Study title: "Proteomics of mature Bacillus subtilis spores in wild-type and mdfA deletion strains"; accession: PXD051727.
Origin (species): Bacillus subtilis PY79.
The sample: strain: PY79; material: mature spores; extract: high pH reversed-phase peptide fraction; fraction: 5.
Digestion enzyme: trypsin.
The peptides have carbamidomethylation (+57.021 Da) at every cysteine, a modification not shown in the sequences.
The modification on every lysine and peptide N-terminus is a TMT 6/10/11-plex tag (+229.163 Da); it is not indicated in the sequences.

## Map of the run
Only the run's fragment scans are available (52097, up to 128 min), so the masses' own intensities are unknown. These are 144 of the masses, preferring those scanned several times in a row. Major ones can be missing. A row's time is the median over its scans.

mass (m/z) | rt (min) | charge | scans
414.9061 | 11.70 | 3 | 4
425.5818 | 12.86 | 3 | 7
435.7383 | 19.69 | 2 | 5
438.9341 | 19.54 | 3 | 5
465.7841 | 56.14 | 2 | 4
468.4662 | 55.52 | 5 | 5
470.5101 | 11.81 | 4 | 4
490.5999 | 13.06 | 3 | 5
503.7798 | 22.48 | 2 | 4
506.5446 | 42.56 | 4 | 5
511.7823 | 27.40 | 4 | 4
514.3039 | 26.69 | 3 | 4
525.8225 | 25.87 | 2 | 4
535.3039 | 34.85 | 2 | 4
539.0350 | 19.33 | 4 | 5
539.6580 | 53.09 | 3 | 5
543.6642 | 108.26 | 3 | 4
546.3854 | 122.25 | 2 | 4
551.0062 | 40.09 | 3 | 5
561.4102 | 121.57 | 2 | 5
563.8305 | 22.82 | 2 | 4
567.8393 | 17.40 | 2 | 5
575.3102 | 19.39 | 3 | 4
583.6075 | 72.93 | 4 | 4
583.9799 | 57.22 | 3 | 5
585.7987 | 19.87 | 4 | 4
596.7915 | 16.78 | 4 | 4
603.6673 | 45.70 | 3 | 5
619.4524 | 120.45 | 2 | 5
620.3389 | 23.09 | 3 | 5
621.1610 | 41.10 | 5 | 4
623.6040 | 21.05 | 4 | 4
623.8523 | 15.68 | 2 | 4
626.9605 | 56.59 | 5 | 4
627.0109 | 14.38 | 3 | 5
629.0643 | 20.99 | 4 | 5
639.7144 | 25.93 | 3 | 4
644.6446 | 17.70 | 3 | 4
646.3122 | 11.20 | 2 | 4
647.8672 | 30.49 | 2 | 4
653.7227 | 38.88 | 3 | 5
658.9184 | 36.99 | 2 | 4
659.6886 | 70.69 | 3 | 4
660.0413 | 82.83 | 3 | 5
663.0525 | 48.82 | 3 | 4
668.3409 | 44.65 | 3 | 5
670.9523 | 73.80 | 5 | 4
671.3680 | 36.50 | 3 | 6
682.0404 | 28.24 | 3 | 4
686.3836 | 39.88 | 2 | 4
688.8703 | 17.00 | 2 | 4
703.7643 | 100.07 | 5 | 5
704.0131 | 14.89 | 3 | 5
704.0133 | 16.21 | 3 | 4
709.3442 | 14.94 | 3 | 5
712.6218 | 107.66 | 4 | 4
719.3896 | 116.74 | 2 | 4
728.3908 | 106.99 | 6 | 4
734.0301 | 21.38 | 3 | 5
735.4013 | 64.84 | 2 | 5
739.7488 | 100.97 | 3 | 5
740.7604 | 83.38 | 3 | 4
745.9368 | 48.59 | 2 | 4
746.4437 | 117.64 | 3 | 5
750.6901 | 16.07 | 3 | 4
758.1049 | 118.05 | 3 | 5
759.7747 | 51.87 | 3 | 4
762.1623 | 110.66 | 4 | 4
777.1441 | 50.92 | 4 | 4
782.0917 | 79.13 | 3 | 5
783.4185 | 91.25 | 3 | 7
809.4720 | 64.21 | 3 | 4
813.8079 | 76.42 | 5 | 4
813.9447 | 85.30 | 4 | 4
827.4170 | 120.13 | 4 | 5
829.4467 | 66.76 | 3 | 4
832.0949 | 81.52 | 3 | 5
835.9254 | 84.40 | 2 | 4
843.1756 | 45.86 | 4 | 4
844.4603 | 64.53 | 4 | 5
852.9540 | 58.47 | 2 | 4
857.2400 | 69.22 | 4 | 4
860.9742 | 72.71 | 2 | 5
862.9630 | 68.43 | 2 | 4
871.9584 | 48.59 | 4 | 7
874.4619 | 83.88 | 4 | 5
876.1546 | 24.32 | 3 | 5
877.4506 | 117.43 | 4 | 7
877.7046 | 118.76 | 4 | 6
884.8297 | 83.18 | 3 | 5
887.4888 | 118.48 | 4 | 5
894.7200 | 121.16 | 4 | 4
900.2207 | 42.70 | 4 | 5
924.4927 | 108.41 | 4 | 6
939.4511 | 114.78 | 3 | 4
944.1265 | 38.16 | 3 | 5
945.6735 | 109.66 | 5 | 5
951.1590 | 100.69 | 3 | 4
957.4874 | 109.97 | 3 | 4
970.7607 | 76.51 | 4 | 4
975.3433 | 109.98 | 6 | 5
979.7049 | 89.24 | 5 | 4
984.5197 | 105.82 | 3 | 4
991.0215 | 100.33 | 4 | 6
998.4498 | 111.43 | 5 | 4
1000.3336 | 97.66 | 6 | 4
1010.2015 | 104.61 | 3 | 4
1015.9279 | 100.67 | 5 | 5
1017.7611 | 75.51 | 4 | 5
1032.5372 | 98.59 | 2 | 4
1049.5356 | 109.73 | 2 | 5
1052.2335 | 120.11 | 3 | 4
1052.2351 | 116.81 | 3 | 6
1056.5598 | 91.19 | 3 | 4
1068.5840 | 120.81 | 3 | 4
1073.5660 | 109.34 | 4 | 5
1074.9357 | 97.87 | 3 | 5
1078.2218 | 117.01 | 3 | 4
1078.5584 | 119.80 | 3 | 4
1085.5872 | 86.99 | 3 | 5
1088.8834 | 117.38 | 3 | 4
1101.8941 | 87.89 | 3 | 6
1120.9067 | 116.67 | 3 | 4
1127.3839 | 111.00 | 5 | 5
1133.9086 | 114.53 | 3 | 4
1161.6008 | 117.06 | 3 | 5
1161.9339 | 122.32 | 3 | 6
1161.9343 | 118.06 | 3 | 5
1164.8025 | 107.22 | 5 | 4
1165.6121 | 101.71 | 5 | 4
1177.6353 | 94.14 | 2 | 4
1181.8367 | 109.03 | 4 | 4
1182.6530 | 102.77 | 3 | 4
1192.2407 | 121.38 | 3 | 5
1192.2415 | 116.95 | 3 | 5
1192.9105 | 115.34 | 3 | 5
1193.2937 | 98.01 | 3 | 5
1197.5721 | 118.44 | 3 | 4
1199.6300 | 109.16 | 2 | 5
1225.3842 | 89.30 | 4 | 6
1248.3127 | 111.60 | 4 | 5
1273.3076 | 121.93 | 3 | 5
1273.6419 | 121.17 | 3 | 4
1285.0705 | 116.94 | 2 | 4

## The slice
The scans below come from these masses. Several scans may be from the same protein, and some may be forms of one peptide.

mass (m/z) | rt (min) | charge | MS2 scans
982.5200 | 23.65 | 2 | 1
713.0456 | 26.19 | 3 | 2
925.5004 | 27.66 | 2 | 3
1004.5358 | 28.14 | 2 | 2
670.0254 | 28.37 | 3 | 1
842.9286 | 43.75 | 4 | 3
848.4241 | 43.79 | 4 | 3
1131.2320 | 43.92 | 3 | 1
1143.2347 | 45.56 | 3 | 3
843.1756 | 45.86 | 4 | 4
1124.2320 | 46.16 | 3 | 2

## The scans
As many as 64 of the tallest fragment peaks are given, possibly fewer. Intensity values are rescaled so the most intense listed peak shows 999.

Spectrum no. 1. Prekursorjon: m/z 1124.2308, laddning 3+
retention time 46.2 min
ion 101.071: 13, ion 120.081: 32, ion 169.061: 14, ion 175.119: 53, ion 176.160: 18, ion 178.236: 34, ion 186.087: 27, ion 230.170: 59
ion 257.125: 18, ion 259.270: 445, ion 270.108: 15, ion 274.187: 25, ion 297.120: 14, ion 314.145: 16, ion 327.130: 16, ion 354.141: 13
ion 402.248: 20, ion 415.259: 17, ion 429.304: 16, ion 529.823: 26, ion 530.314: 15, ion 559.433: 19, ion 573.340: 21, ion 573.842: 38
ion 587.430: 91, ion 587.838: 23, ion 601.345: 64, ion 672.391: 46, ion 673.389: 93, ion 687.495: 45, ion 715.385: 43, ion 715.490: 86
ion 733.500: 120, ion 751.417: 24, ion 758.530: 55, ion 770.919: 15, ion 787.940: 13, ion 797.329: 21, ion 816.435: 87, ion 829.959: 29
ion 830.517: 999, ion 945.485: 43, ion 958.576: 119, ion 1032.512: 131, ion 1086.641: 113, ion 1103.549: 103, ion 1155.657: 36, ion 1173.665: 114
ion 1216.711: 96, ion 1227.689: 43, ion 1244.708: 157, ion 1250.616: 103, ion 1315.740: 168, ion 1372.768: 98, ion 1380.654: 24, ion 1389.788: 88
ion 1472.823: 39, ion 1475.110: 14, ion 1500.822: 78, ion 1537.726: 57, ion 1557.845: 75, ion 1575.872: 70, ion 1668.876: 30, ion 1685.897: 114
Peak identities: y1 +R = 175.119, y2 +V = 274.187, y3 +Q = 402.248, y4 +Q = 530.314, y5 +A = 601.345, y6 +N = 715.385, y7 +T = 816.435, y8 +E = 945.485, y9 +S = 1032.512, y10 +A = 1103.549, y11 +F = 1250.616, y14 +GTE = 1537.726, b1 +K = 587.430, b2 +Q = 715.490, b3 +N[+0.9840] = 830.517, b4 +Q = 958.576, b5 +Q = 1086.641, b6 +S = 1173.665, b7 +A = 1244.708, b8 +A = 1315.740, b9 +G = 1372.768, b10 +Q = 1500.822, b11 +G = 1557.845, b12 +Q = 1685.897, b6-H2O = 1155.657, b7-NH3 = 1227.689, b11-NH3 2+ = 770.919, b12-NH3 = 1668.876, a1 = 559.433, a2 = 687.495, a7 = 1216.711, a10 = 1472.823, internal GQ = 186.087, internal QQ = 257.125, internal QGQ = 314.145, immonium Q = 101.071, immonium F = 120.081, intact tag = 230.170
Proposed sequence: KQN[+0.9840]QQSAAGQGQFGTEFASETNAQQVR via the M+1 peak - 90%

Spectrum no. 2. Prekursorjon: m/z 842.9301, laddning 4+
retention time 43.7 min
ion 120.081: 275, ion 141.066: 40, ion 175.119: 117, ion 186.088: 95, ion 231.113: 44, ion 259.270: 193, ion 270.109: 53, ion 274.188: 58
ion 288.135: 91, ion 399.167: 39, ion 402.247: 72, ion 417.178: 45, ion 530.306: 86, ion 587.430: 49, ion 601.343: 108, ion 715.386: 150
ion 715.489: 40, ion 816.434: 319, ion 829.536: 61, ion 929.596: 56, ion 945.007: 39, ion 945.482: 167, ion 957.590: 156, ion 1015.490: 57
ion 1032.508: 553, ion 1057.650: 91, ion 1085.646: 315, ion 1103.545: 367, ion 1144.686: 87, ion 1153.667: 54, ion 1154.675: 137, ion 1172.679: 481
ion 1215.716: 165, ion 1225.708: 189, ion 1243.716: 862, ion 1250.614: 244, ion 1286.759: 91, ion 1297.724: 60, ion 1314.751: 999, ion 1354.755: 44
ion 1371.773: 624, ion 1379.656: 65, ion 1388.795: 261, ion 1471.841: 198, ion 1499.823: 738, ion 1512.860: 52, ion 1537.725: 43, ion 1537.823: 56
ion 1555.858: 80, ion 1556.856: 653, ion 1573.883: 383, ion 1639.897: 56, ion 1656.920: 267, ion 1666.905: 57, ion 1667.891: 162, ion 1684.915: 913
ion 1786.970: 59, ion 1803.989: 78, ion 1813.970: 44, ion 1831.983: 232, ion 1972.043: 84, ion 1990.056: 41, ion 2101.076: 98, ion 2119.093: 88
Peak identities: y1 +R = 175.119, y2 +V = 274.188, y3 +Q = 402.247, y4 +Q = 530.306, y5 +A = 601.343, y6 +N = 715.386, y7 +T = 816.434, y8 +E = 945.482, y9 +S = 1032.508, y10 +A = 1103.545, y11 +F = 1250.614, y12 +E = 1379.656, y14 +GT = 1537.725, b1 +K = 587.430, b2 +Q = 715.489, b3 +N = 829.536, b4 +Q = 957.590, b5 +Q = 1085.646, b6 +S = 1172.679, b7 +A = 1243.716, b8 +A = 1314.751, b9 +G = 1371.773, b10 +Q = 1499.823, b11 +G = 1556.856, b12 +Q = 1684.915, b13 +F = 1831.983, b14 2+ +G = 945.007, b15 +T = 1990.056, b16 +E = 2119.093, y9-NH3 = 1015.490, b6-H2O = 1154.675, b7-H2O = 1225.708, b8-NH3 = 1297.724, b9-NH3 = 1354.755, b12-H2O = 1666.905, b12-NH3 = 1667.891, b13-H2O = 1813.970, b15-H2O = 1972.043, b16-H2O = 2101.076, a4 = 929.596, a5 = 1057.650, a6 = 1144.686, a7 = 1215.716, a8 = 1286.759, a10 = 1471.841, a12 = 1656.920, a13 = 1803.989, internal GQ = 186.088, immonium F = 120.081
Proposed sequence: KQNQQSAAGQGQFGTEFASETNAQQVR - 99%

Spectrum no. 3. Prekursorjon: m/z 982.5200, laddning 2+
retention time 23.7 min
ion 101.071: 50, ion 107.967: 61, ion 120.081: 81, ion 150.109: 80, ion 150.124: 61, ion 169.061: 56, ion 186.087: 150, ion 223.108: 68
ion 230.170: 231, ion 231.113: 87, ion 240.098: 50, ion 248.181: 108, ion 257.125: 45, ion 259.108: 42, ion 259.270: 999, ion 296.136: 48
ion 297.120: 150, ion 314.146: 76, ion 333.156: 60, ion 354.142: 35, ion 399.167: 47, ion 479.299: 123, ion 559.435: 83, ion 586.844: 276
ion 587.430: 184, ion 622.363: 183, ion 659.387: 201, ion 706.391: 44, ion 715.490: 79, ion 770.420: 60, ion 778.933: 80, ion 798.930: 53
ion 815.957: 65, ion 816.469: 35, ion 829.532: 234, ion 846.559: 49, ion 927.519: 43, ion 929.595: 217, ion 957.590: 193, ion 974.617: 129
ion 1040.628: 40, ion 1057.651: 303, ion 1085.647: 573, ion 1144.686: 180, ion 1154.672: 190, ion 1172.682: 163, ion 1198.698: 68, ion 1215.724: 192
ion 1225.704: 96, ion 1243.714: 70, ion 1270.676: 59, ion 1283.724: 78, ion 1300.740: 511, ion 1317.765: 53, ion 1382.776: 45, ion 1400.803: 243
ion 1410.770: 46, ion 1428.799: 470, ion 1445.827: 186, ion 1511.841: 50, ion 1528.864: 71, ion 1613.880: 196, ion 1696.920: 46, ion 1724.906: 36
Peak identities: y2 +FG = 223.108, b1 +K = 587.430, b2 +Q = 715.490, b3 +N = 829.532, b4 +Q = 957.590, b5 +Q = 1085.647, b6 +S = 1172.682, b7 +A = 1243.714, b7 2+ = 622.363, b8 +G = 1300.740, b9 +Q = 1428.799, b10 2+ +Q = 778.933, b11 +G = 1613.880, y3-H2O = 333.156, b6-H2O = 1154.672, b7-H2O = 1225.704, b8-NH3 = 1283.724, b9-NH3 2+ = 706.391, b10-NH3 2+ = 770.420, b11-NH3 2+ = 798.930, b12-NH3 = 1724.906, a1 = 559.435, a4 = 929.595, a5 = 1057.651, a6 = 1144.686, a7 = 1215.724, a9 = 1400.803, internal GQ = 186.087, internal QQ = 257.125, internal GQQ = 314.146, immonium Q = 101.071, immonium F = 120.081, intact tag = 230.170
Proposed sequence: KQNQQSAGQQGQFG - 99%

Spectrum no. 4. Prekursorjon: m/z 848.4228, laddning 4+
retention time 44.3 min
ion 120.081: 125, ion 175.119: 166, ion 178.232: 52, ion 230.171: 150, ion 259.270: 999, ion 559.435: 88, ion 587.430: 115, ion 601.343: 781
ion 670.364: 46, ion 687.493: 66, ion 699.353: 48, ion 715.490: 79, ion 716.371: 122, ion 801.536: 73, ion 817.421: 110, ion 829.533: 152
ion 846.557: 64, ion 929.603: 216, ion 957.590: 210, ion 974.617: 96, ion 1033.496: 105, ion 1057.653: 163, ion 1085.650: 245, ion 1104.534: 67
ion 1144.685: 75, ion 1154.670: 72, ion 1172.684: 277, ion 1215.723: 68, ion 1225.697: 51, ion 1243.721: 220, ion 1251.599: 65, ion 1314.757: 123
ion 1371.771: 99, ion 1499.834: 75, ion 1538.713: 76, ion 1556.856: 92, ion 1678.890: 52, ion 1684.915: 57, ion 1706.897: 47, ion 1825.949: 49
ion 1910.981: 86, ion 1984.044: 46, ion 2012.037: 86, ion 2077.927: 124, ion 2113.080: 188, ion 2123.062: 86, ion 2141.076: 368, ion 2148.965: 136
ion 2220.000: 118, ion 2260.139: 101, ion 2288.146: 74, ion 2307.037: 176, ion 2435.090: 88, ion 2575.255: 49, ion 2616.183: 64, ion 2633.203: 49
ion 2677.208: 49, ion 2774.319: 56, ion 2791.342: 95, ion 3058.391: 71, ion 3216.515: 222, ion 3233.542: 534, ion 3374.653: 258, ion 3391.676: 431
Peak identities: -
Proposed sequence: unknown

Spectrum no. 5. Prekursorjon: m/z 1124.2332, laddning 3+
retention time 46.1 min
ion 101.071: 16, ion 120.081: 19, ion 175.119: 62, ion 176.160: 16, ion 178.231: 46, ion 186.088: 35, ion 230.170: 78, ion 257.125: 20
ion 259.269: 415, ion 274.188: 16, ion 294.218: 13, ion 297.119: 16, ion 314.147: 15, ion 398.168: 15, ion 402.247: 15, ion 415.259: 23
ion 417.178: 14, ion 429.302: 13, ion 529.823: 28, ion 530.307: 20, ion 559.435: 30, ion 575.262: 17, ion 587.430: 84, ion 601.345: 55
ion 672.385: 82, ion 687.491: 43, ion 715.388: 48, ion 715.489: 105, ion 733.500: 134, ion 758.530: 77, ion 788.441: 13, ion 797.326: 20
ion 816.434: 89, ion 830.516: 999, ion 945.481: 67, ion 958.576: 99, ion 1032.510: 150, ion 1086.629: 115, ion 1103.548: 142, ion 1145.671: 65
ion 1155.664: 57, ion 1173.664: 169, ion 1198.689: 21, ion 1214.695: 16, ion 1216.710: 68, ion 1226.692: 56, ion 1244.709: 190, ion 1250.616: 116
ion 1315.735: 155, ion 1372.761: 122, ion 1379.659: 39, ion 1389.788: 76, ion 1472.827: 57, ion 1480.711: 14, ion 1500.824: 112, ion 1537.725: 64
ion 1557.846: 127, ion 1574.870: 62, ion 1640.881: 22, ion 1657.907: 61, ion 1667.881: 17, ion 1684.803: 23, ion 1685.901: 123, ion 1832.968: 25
Peak identities: y1 +R = 175.119, y2 +V = 274.188, y3 +Q = 402.247, y4 +Q = 530.307, y5 +A = 601.345, y6 +N = 715.388, y7 +T = 816.434, y8 +E = 945.481, y9 +S = 1032.510, y10 +A = 1103.548, y11 +F = 1250.616, y12 +E = 1379.659, y13 +T = 1480.711, y14 +G = 1537.725, y15 +F = 1684.803, b1 +K = 587.430, b1 2+ = 294.218, b2 +Q = 715.489, b3 +N[+0.9840] = 830.516, b4 +Q = 958.576, b5 +Q = 1086.629, b6 +S = 1173.664, b7 +A = 1244.709, b8 +A = 1315.735, b9 +G = 1372.761, b10 +Q = 1500.824, b11 +G = 1557.846, b12 +Q = 1685.901, b13 +F = 1832.968, b6-H2O = 1155.664, b7-H2O = 1226.692, b12-H2O = 1667.881, a1 = 559.435, a2 = 687.491, a6 = 1145.671, a7 = 1216.710, a10 = 1472.827, a12 = 1657.907, internal GQ = 186.088, internal QQ = 257.125, internal QGQ = 314.147, immonium Q = 101.071, immonium F = 120.081, intact tag = 230.170
Proposed sequence: KQN[+0.9840]QQSAAGQGQFGTEFASETNAQQVR via the M+1 peak - 90%

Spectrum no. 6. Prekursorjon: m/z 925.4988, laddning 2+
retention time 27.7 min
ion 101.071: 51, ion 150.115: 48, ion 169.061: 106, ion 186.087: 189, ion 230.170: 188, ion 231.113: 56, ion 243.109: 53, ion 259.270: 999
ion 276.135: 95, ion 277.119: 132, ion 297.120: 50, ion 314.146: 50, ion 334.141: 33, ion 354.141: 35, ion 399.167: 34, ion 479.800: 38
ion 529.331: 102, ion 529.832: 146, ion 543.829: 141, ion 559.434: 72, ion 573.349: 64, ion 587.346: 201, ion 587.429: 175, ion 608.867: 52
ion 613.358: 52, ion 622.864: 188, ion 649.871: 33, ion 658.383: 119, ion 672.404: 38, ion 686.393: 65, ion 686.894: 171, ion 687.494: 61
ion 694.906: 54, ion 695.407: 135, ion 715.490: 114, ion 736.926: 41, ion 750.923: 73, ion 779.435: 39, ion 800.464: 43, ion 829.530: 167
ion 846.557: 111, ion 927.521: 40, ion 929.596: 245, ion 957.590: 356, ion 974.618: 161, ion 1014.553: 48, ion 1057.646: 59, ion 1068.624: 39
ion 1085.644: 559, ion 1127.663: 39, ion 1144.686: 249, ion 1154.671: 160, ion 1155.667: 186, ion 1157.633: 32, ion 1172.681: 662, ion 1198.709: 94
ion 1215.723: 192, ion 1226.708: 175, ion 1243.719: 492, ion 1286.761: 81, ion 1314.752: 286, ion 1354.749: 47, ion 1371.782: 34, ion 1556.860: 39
Relative to scan 2, the neutral mass is about 1518.71 Da lighter. Shared peaks include scan 2's b3, b4, b5, b6, b7, b8, b9 and b11.
Peak identities: b1 +K = 587.429, b2 +Q = 715.490, b3 +N = 829.530, b4 +Q = 957.590, b5 +Q = 1085.644, b6 +S = 1172.681, b7 +A = 1243.719, b8 +A = 1314.752, b9 +G = 1371.782, b9 2+ = 686.393, b11 +QG = 1556.860, y2-H2O = 276.135, y2-NH3 = 277.119, y3-NH3 = 334.141, b5-NH3 = 1068.624, b6-H2O = 1154.671, b7-H2O 2+ = 613.358, b9-NH3 = 1354.749, a1 = 559.434, a2 = 687.494, a4 = 929.596, a6 = 1144.686, a7 = 1215.723, a8 = 1286.761, internal GQ = 186.087, internal QN = 243.109, internal QGQ = 314.146, immonium Q = 101.071, intact tag = 230.170, b6-H2O M+1 = 1155.667
Proposed sequence: KQNQQSAAGQGQF - 99%

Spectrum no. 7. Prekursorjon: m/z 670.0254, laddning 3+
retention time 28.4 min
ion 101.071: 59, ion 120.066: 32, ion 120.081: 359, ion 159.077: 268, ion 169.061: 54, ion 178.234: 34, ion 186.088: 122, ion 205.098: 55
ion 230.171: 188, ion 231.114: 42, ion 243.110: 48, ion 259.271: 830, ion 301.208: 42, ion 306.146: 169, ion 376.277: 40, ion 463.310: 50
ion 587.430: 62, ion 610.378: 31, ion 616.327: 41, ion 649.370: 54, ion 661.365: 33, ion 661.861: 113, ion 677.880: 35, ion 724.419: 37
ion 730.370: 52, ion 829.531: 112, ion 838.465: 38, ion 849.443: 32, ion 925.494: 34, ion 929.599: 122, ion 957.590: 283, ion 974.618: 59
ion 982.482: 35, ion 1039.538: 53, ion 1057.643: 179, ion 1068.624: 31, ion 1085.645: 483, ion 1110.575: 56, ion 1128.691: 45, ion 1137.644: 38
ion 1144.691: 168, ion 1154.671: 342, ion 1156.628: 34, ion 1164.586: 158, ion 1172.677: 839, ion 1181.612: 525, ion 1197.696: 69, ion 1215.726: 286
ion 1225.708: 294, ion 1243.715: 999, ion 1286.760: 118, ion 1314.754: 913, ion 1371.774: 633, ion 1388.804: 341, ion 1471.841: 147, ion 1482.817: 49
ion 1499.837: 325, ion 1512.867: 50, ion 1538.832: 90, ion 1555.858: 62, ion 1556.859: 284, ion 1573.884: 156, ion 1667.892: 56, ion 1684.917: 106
Against scan 6, the neutral mass is about 158.07 Da heavier. Shared peaks include scan 6's b3, b4, b5, b6, b7, b8, b9 and b11.
Peak identities: y1 +T = 120.066, b1 +K = 587.430, b3 +QN = 829.531, b4 +Q = 957.590, b5 +Q = 1085.645, b6 +S = 1172.677, b7 +A = 1243.715, b8 +A = 1314.754, b9 +G = 1371.774, b10 +Q = 1499.837, b11 +G = 1556.859, b12 +Q = 1684.917, y2-H2O = 159.077, y3-H2O = 306.146, b5-NH3 = 1068.624, b6-H2O = 1154.671, b7-H2O = 1225.708, b8-NH3 2+ = 649.370, b9-NH3 2+ = 677.880, b10-NH3 = 1482.817, b12-NH3 = 1667.892, a4 = 929.599, a6 = 1144.691, a7 = 1215.726, a8 = 1286.760, a10 = 1471.841, internal GQ = 186.088, internal FG = 205.098, internal QN = 243.110, immonium Q = 101.071, immonium F = 120.081, intact tag = 230.171
Proposed sequence: KQNQQSAAGQGQFGT - 99%

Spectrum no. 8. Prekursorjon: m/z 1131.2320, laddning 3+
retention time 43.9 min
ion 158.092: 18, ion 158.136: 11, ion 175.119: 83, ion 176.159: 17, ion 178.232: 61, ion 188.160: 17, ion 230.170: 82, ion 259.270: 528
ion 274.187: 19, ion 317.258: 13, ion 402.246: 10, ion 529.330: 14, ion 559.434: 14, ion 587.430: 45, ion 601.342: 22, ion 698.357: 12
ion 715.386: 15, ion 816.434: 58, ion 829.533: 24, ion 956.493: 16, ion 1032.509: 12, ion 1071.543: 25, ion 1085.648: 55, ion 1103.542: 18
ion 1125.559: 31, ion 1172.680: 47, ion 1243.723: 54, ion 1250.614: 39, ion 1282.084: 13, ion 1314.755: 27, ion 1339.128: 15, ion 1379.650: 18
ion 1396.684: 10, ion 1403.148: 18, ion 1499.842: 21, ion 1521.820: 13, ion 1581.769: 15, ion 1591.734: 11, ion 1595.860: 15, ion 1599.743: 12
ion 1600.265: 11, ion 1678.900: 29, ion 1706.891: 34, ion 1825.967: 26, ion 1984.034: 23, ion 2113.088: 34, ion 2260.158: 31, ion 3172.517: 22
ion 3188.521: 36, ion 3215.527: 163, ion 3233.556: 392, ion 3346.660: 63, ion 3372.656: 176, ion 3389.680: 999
Peak identities: y1 +R = 175.119, y2 +V = 274.187, y3 +Q = 402.246, y5 +AQ = 601.342, y24 2+ = 1282.084, b1 +K = 587.430, b3 +QN = 829.533, b5 +QQ = 1085.648, b6 +S = 1172.680, b7 +A = 1243.723, b8 +A = 1314.755, b10 +GQ = 1499.842, y1-NH3 = 158.092, y6-H2O = 698.357, b26-H2O 2+ = 1600.265, a1 = 559.434, precursor-NH3 3+ = 1125.559, intact tag = 230.170
Proposed sequence: KQNQQSAAGQGQFGTEFASETDAQQVR and a sodium ion in place of a proton (+21.982 Da), position not fixed by the fragments - 40%

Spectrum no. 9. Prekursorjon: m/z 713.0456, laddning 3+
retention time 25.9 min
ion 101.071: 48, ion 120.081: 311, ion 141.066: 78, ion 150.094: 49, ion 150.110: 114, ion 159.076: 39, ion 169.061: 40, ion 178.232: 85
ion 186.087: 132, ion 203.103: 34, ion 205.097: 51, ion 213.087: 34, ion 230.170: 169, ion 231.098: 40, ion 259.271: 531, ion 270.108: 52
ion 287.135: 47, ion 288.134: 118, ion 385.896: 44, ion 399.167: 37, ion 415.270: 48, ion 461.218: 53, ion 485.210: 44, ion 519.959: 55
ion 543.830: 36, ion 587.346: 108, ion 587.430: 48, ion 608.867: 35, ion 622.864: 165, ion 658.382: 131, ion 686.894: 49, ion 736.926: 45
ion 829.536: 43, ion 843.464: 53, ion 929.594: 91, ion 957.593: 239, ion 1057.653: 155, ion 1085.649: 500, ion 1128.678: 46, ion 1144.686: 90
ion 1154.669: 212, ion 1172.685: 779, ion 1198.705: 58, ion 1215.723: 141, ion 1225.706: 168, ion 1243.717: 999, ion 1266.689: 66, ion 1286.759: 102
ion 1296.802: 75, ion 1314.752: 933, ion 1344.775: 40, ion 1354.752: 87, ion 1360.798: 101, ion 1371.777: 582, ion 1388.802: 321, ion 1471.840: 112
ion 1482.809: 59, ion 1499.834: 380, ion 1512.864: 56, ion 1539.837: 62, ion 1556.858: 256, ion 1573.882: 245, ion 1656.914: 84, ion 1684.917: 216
Against scan 7, this peptide measures about 129.06 Da heavier. Shared peaks include that scan's b5, b6, b7, b8, b9, b10, b11 and b12.
Peak identities: b1 +K = 587.430, b3 +QN = 829.536, b3 2+ = 415.270, b4 +Q = 957.593, b5 +Q = 1085.649, b6 +S = 1172.685, b7 +A = 1243.717, b8 +A = 1314.752, b9 +G = 1371.777, b10 +Q = 1499.834, b11 +G = 1556.858, b12 +Q = 1684.917, y2-H2O = 231.098, b6-H2O = 1154.669, b7-H2O = 1225.706, b9-NH3 = 1354.752, b10-NH3 = 1482.809, b11-NH3 = 1539.837, a4 = 929.594, a5 = 1057.653, a6 = 1144.686, a7 = 1215.723, a8 = 1286.759, a10 = 1471.840, a12 = 1656.914, internal SA-H2O = 141.066, internal SA = 159.076, internal GQ = 186.087, internal FG = 205.097, internal QSA = 287.135, internal QGQF = 461.218, immonium Q = 101.071, immonium F = 120.081, intact tag = 230.170
Proposed sequence: KQNQQSAAGQGQFGTE - 90%

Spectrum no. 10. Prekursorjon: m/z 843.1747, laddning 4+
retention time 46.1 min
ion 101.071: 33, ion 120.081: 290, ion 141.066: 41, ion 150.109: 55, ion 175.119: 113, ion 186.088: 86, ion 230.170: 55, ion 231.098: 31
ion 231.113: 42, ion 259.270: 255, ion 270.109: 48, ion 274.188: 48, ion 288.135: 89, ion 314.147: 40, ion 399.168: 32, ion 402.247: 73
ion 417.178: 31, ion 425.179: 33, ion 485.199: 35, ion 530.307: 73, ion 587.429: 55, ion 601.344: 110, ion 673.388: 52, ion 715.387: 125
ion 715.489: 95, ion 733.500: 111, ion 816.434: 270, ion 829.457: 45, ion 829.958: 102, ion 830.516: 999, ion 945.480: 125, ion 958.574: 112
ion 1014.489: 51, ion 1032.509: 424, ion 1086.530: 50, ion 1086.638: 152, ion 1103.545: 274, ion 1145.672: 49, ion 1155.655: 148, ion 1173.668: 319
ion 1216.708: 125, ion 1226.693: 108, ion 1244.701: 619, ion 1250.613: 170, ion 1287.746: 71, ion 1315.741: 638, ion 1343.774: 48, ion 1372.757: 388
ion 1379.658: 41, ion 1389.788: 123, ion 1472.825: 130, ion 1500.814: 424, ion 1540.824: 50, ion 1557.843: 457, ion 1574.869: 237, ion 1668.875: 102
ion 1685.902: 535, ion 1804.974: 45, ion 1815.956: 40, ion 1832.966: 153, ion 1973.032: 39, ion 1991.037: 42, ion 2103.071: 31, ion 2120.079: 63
Relative to scan 2, the neutral mass is about 0.98 Da heavier. Recurring here: scan 2's y5, y6, y7, y8, y9, y10, y11 and y12. Moved by the same mass: that scan's b3 to 830.516, b4 to 958.574, b5 to 1086.638, b6 to 1173.668, b7 to 1244.701.
Peak identities: y1 +R = 175.119, y2 +V = 274.188, y3 +Q = 402.247, y4 +Q = 530.307, y5 +A = 601.344, y6 +N = 715.387, y7 +T = 816.434, y8 +E = 945.480, y9 +S = 1032.509, y10 +A = 1103.545, y11 +F = 1250.613, y12 +E = 1379.658, b1 +K = 587.429, b2 +Q = 715.489, b3 +N[+0.9840] = 830.516, b4 +Q = 958.574, b5 +Q = 1086.638, b6 +S = 1173.668, b7 +A = 1244.701, b8 +A = 1315.741, b9 +G = 1372.757, b10 +Q = 1500.814, b11 +G = 1557.843, b12 +Q = 1685.902, b13 +F = 1832.966, b15 +GT = 1991.037, b16 +E = 2120.079, y9-H2O = 1014.489, b6-H2O = 1155.655, b7-H2O = 1226.693, b11-NH3 = 1540.824, b12-NH3 = 1668.875, b13-NH3 = 1815.956, b15-H2O = 1973.032, b16-NH3 = 2103.071, a6 = 1145.672, a7 = 1216.708, a8 = 1287.746, a10 = 1472.825, a13 = 1804.974, internal GQ = 186.088, internal TE = 231.098, internal QGQ = 314.147, immonium Q = 101.071, immonium F = 120.081, intact tag = 230.170
Proposed sequence: KQN[+0.9840]QQSAAGQGQFGTEFASETNAQQVR - 95%

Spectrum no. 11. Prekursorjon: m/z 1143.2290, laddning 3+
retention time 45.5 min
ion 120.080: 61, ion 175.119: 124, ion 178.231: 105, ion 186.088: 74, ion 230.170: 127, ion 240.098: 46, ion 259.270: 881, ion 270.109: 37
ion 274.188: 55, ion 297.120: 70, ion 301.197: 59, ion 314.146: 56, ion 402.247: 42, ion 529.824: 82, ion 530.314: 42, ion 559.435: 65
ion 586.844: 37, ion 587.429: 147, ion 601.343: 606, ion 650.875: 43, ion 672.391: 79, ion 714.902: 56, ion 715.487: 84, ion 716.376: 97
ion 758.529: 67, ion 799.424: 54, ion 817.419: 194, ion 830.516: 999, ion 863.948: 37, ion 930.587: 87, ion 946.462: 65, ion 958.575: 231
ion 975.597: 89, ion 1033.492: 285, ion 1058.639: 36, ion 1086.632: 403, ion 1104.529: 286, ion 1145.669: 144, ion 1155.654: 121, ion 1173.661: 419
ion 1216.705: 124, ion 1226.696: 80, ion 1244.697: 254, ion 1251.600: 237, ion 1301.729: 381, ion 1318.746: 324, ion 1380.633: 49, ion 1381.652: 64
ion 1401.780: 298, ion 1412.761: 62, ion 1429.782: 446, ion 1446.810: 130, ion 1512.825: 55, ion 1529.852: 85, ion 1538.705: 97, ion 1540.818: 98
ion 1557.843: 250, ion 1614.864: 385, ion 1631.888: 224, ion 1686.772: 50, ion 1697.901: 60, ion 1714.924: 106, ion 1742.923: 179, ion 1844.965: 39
Peak identities: y1 +R = 175.119, y2 +V = 274.188, y3 +Q = 402.247, y5 +AQ = 601.343, y6 +D = 716.376, y7 +T = 817.419, y8 +E = 946.462, y9 +S = 1033.492, y10 +A = 1104.529, y11 +F = 1251.600, y12 +E = 1380.633, y14 +GT = 1538.705, b1 +K = 587.429, b2 +Q = 715.487, b3 +N[+0.9840] = 830.516, b4 +Q = 958.575, b5 +Q = 1086.632, b6 +S = 1173.661, b7 +A = 1244.697, b8 +G = 1301.729, b9 +Q = 1429.782, b10 +Q = 1557.843, b11 +G = 1614.864, b12 +Q = 1742.923, b6-H2O = 1155.654, b7-H2O = 1226.696, b9-NH3 = 1412.761, b10-NH3 = 1540.818, b11-NH3 2+ = 799.424, a1 = 559.435, a5 = 1058.639, a6 = 1145.669, a7 = 1216.705, a9 = 1401.780, a10 = 1529.852, a12 = 1714.924, internal GQ = 186.088, internal GQQ = 314.146, immonium F = 120.080, intact tag = 230.170
Proposed sequence: KQN[+0.9840]QQSAGQQGQFGTEFASETDAQQVR - 95%

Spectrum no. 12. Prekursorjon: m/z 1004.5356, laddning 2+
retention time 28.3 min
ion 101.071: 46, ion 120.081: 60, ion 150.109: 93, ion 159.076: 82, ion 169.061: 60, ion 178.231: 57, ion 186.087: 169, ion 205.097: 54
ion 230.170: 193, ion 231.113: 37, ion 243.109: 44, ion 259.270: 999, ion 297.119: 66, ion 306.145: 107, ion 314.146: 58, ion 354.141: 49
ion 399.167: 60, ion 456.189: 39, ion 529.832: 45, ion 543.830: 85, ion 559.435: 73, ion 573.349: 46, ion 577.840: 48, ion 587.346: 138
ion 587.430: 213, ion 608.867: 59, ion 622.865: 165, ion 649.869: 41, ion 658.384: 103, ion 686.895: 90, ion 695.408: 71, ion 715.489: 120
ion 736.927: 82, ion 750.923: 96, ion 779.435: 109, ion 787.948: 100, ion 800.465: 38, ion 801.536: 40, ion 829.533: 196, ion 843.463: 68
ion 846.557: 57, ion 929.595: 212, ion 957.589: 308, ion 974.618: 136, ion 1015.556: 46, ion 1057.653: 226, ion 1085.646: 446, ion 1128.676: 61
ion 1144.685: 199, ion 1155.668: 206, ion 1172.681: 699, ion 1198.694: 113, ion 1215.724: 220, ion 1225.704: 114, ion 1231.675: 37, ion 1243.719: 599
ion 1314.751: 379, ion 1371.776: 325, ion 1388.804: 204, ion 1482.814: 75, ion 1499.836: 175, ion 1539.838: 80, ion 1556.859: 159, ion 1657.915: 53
The same neutral mass as scan 7, at another charge and at about the same time. Recurring here: that scan's b4, b5, b6, b7, b8, b9, b10 and b11.
Peak identities: b1 +K = 587.430, b2 +Q = 715.489, b3 +N = 829.533, b4 +Q = 957.589, b5 +Q = 1085.646, b6 +S = 1172.681, b7 +A = 1243.719, b8 +A = 1314.751, b9 +G = 1371.776, b10 +Q = 1499.836, b11 +G = 1556.859, y2-H2O = 159.076, y3-H2O = 306.145, b7-H2O = 1225.704, b10-NH3 = 1482.814, b11-NH3 = 1539.838, a1 = 559.435, a3 = 801.536, a4 = 929.595, a5 = 1057.653, a6 = 1144.685, a7 = 1215.724, internal GQ = 186.087, internal FG = 205.097, internal QN = 243.109, internal QGQ = 314.146, immonium Q = 101.071, immonium F = 120.081, intact tag = 230.170
Proposed sequence: KQNQQSAAGQGQFGT - 99%

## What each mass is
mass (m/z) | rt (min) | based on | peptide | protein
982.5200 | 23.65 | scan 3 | KQNQQSAGQQGQFG | sspE
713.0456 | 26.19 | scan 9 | KQNQQSAAGQGQFGTE | sspE (or a close relative)
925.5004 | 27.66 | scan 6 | KQNQQSAAGQGQF | sspE (or a close relative)
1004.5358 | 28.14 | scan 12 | KQNQQSAAGQGQFGT | sspE (or a close relative)
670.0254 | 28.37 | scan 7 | KQNQQSAAGQGQFGT | sspE (or a close relative)
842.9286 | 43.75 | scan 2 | KQNQQSAAGQGQFGTEFASETNAQQVR | sspE
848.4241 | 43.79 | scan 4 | unknown | -
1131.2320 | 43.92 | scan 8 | KQNQQSAAGQGQFGTEFASETDAQQVR with a sodium ion in place of a proton (+21.982 Da) (unlocalised) (only a guess) | sspE (or a close relative), if the peptide is right
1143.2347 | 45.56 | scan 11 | KQN[+0.9840]QQSAGQQGQFGTEFASETDAQQVR | sspE
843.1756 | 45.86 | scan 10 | KQN[+0.9840]QQSAAGQGQFGTEFASETNAQQVR | sspE
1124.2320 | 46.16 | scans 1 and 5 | KQN[+0.9840]QQSAAGQGQFGTEFASETNAQQVR via the M+1 peak | sspE

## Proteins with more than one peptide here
- Scans 1, 2, 3, 5, 6, 7, 9, 10, 11 and 12: 6 peptides of Small, acid-soluble spore protein gamma-type (sspE, P07784). These scans cover residues 17-70 of its 84 residues. 3 of the peptides could also come from a close relative. Scan 8 may belong here too.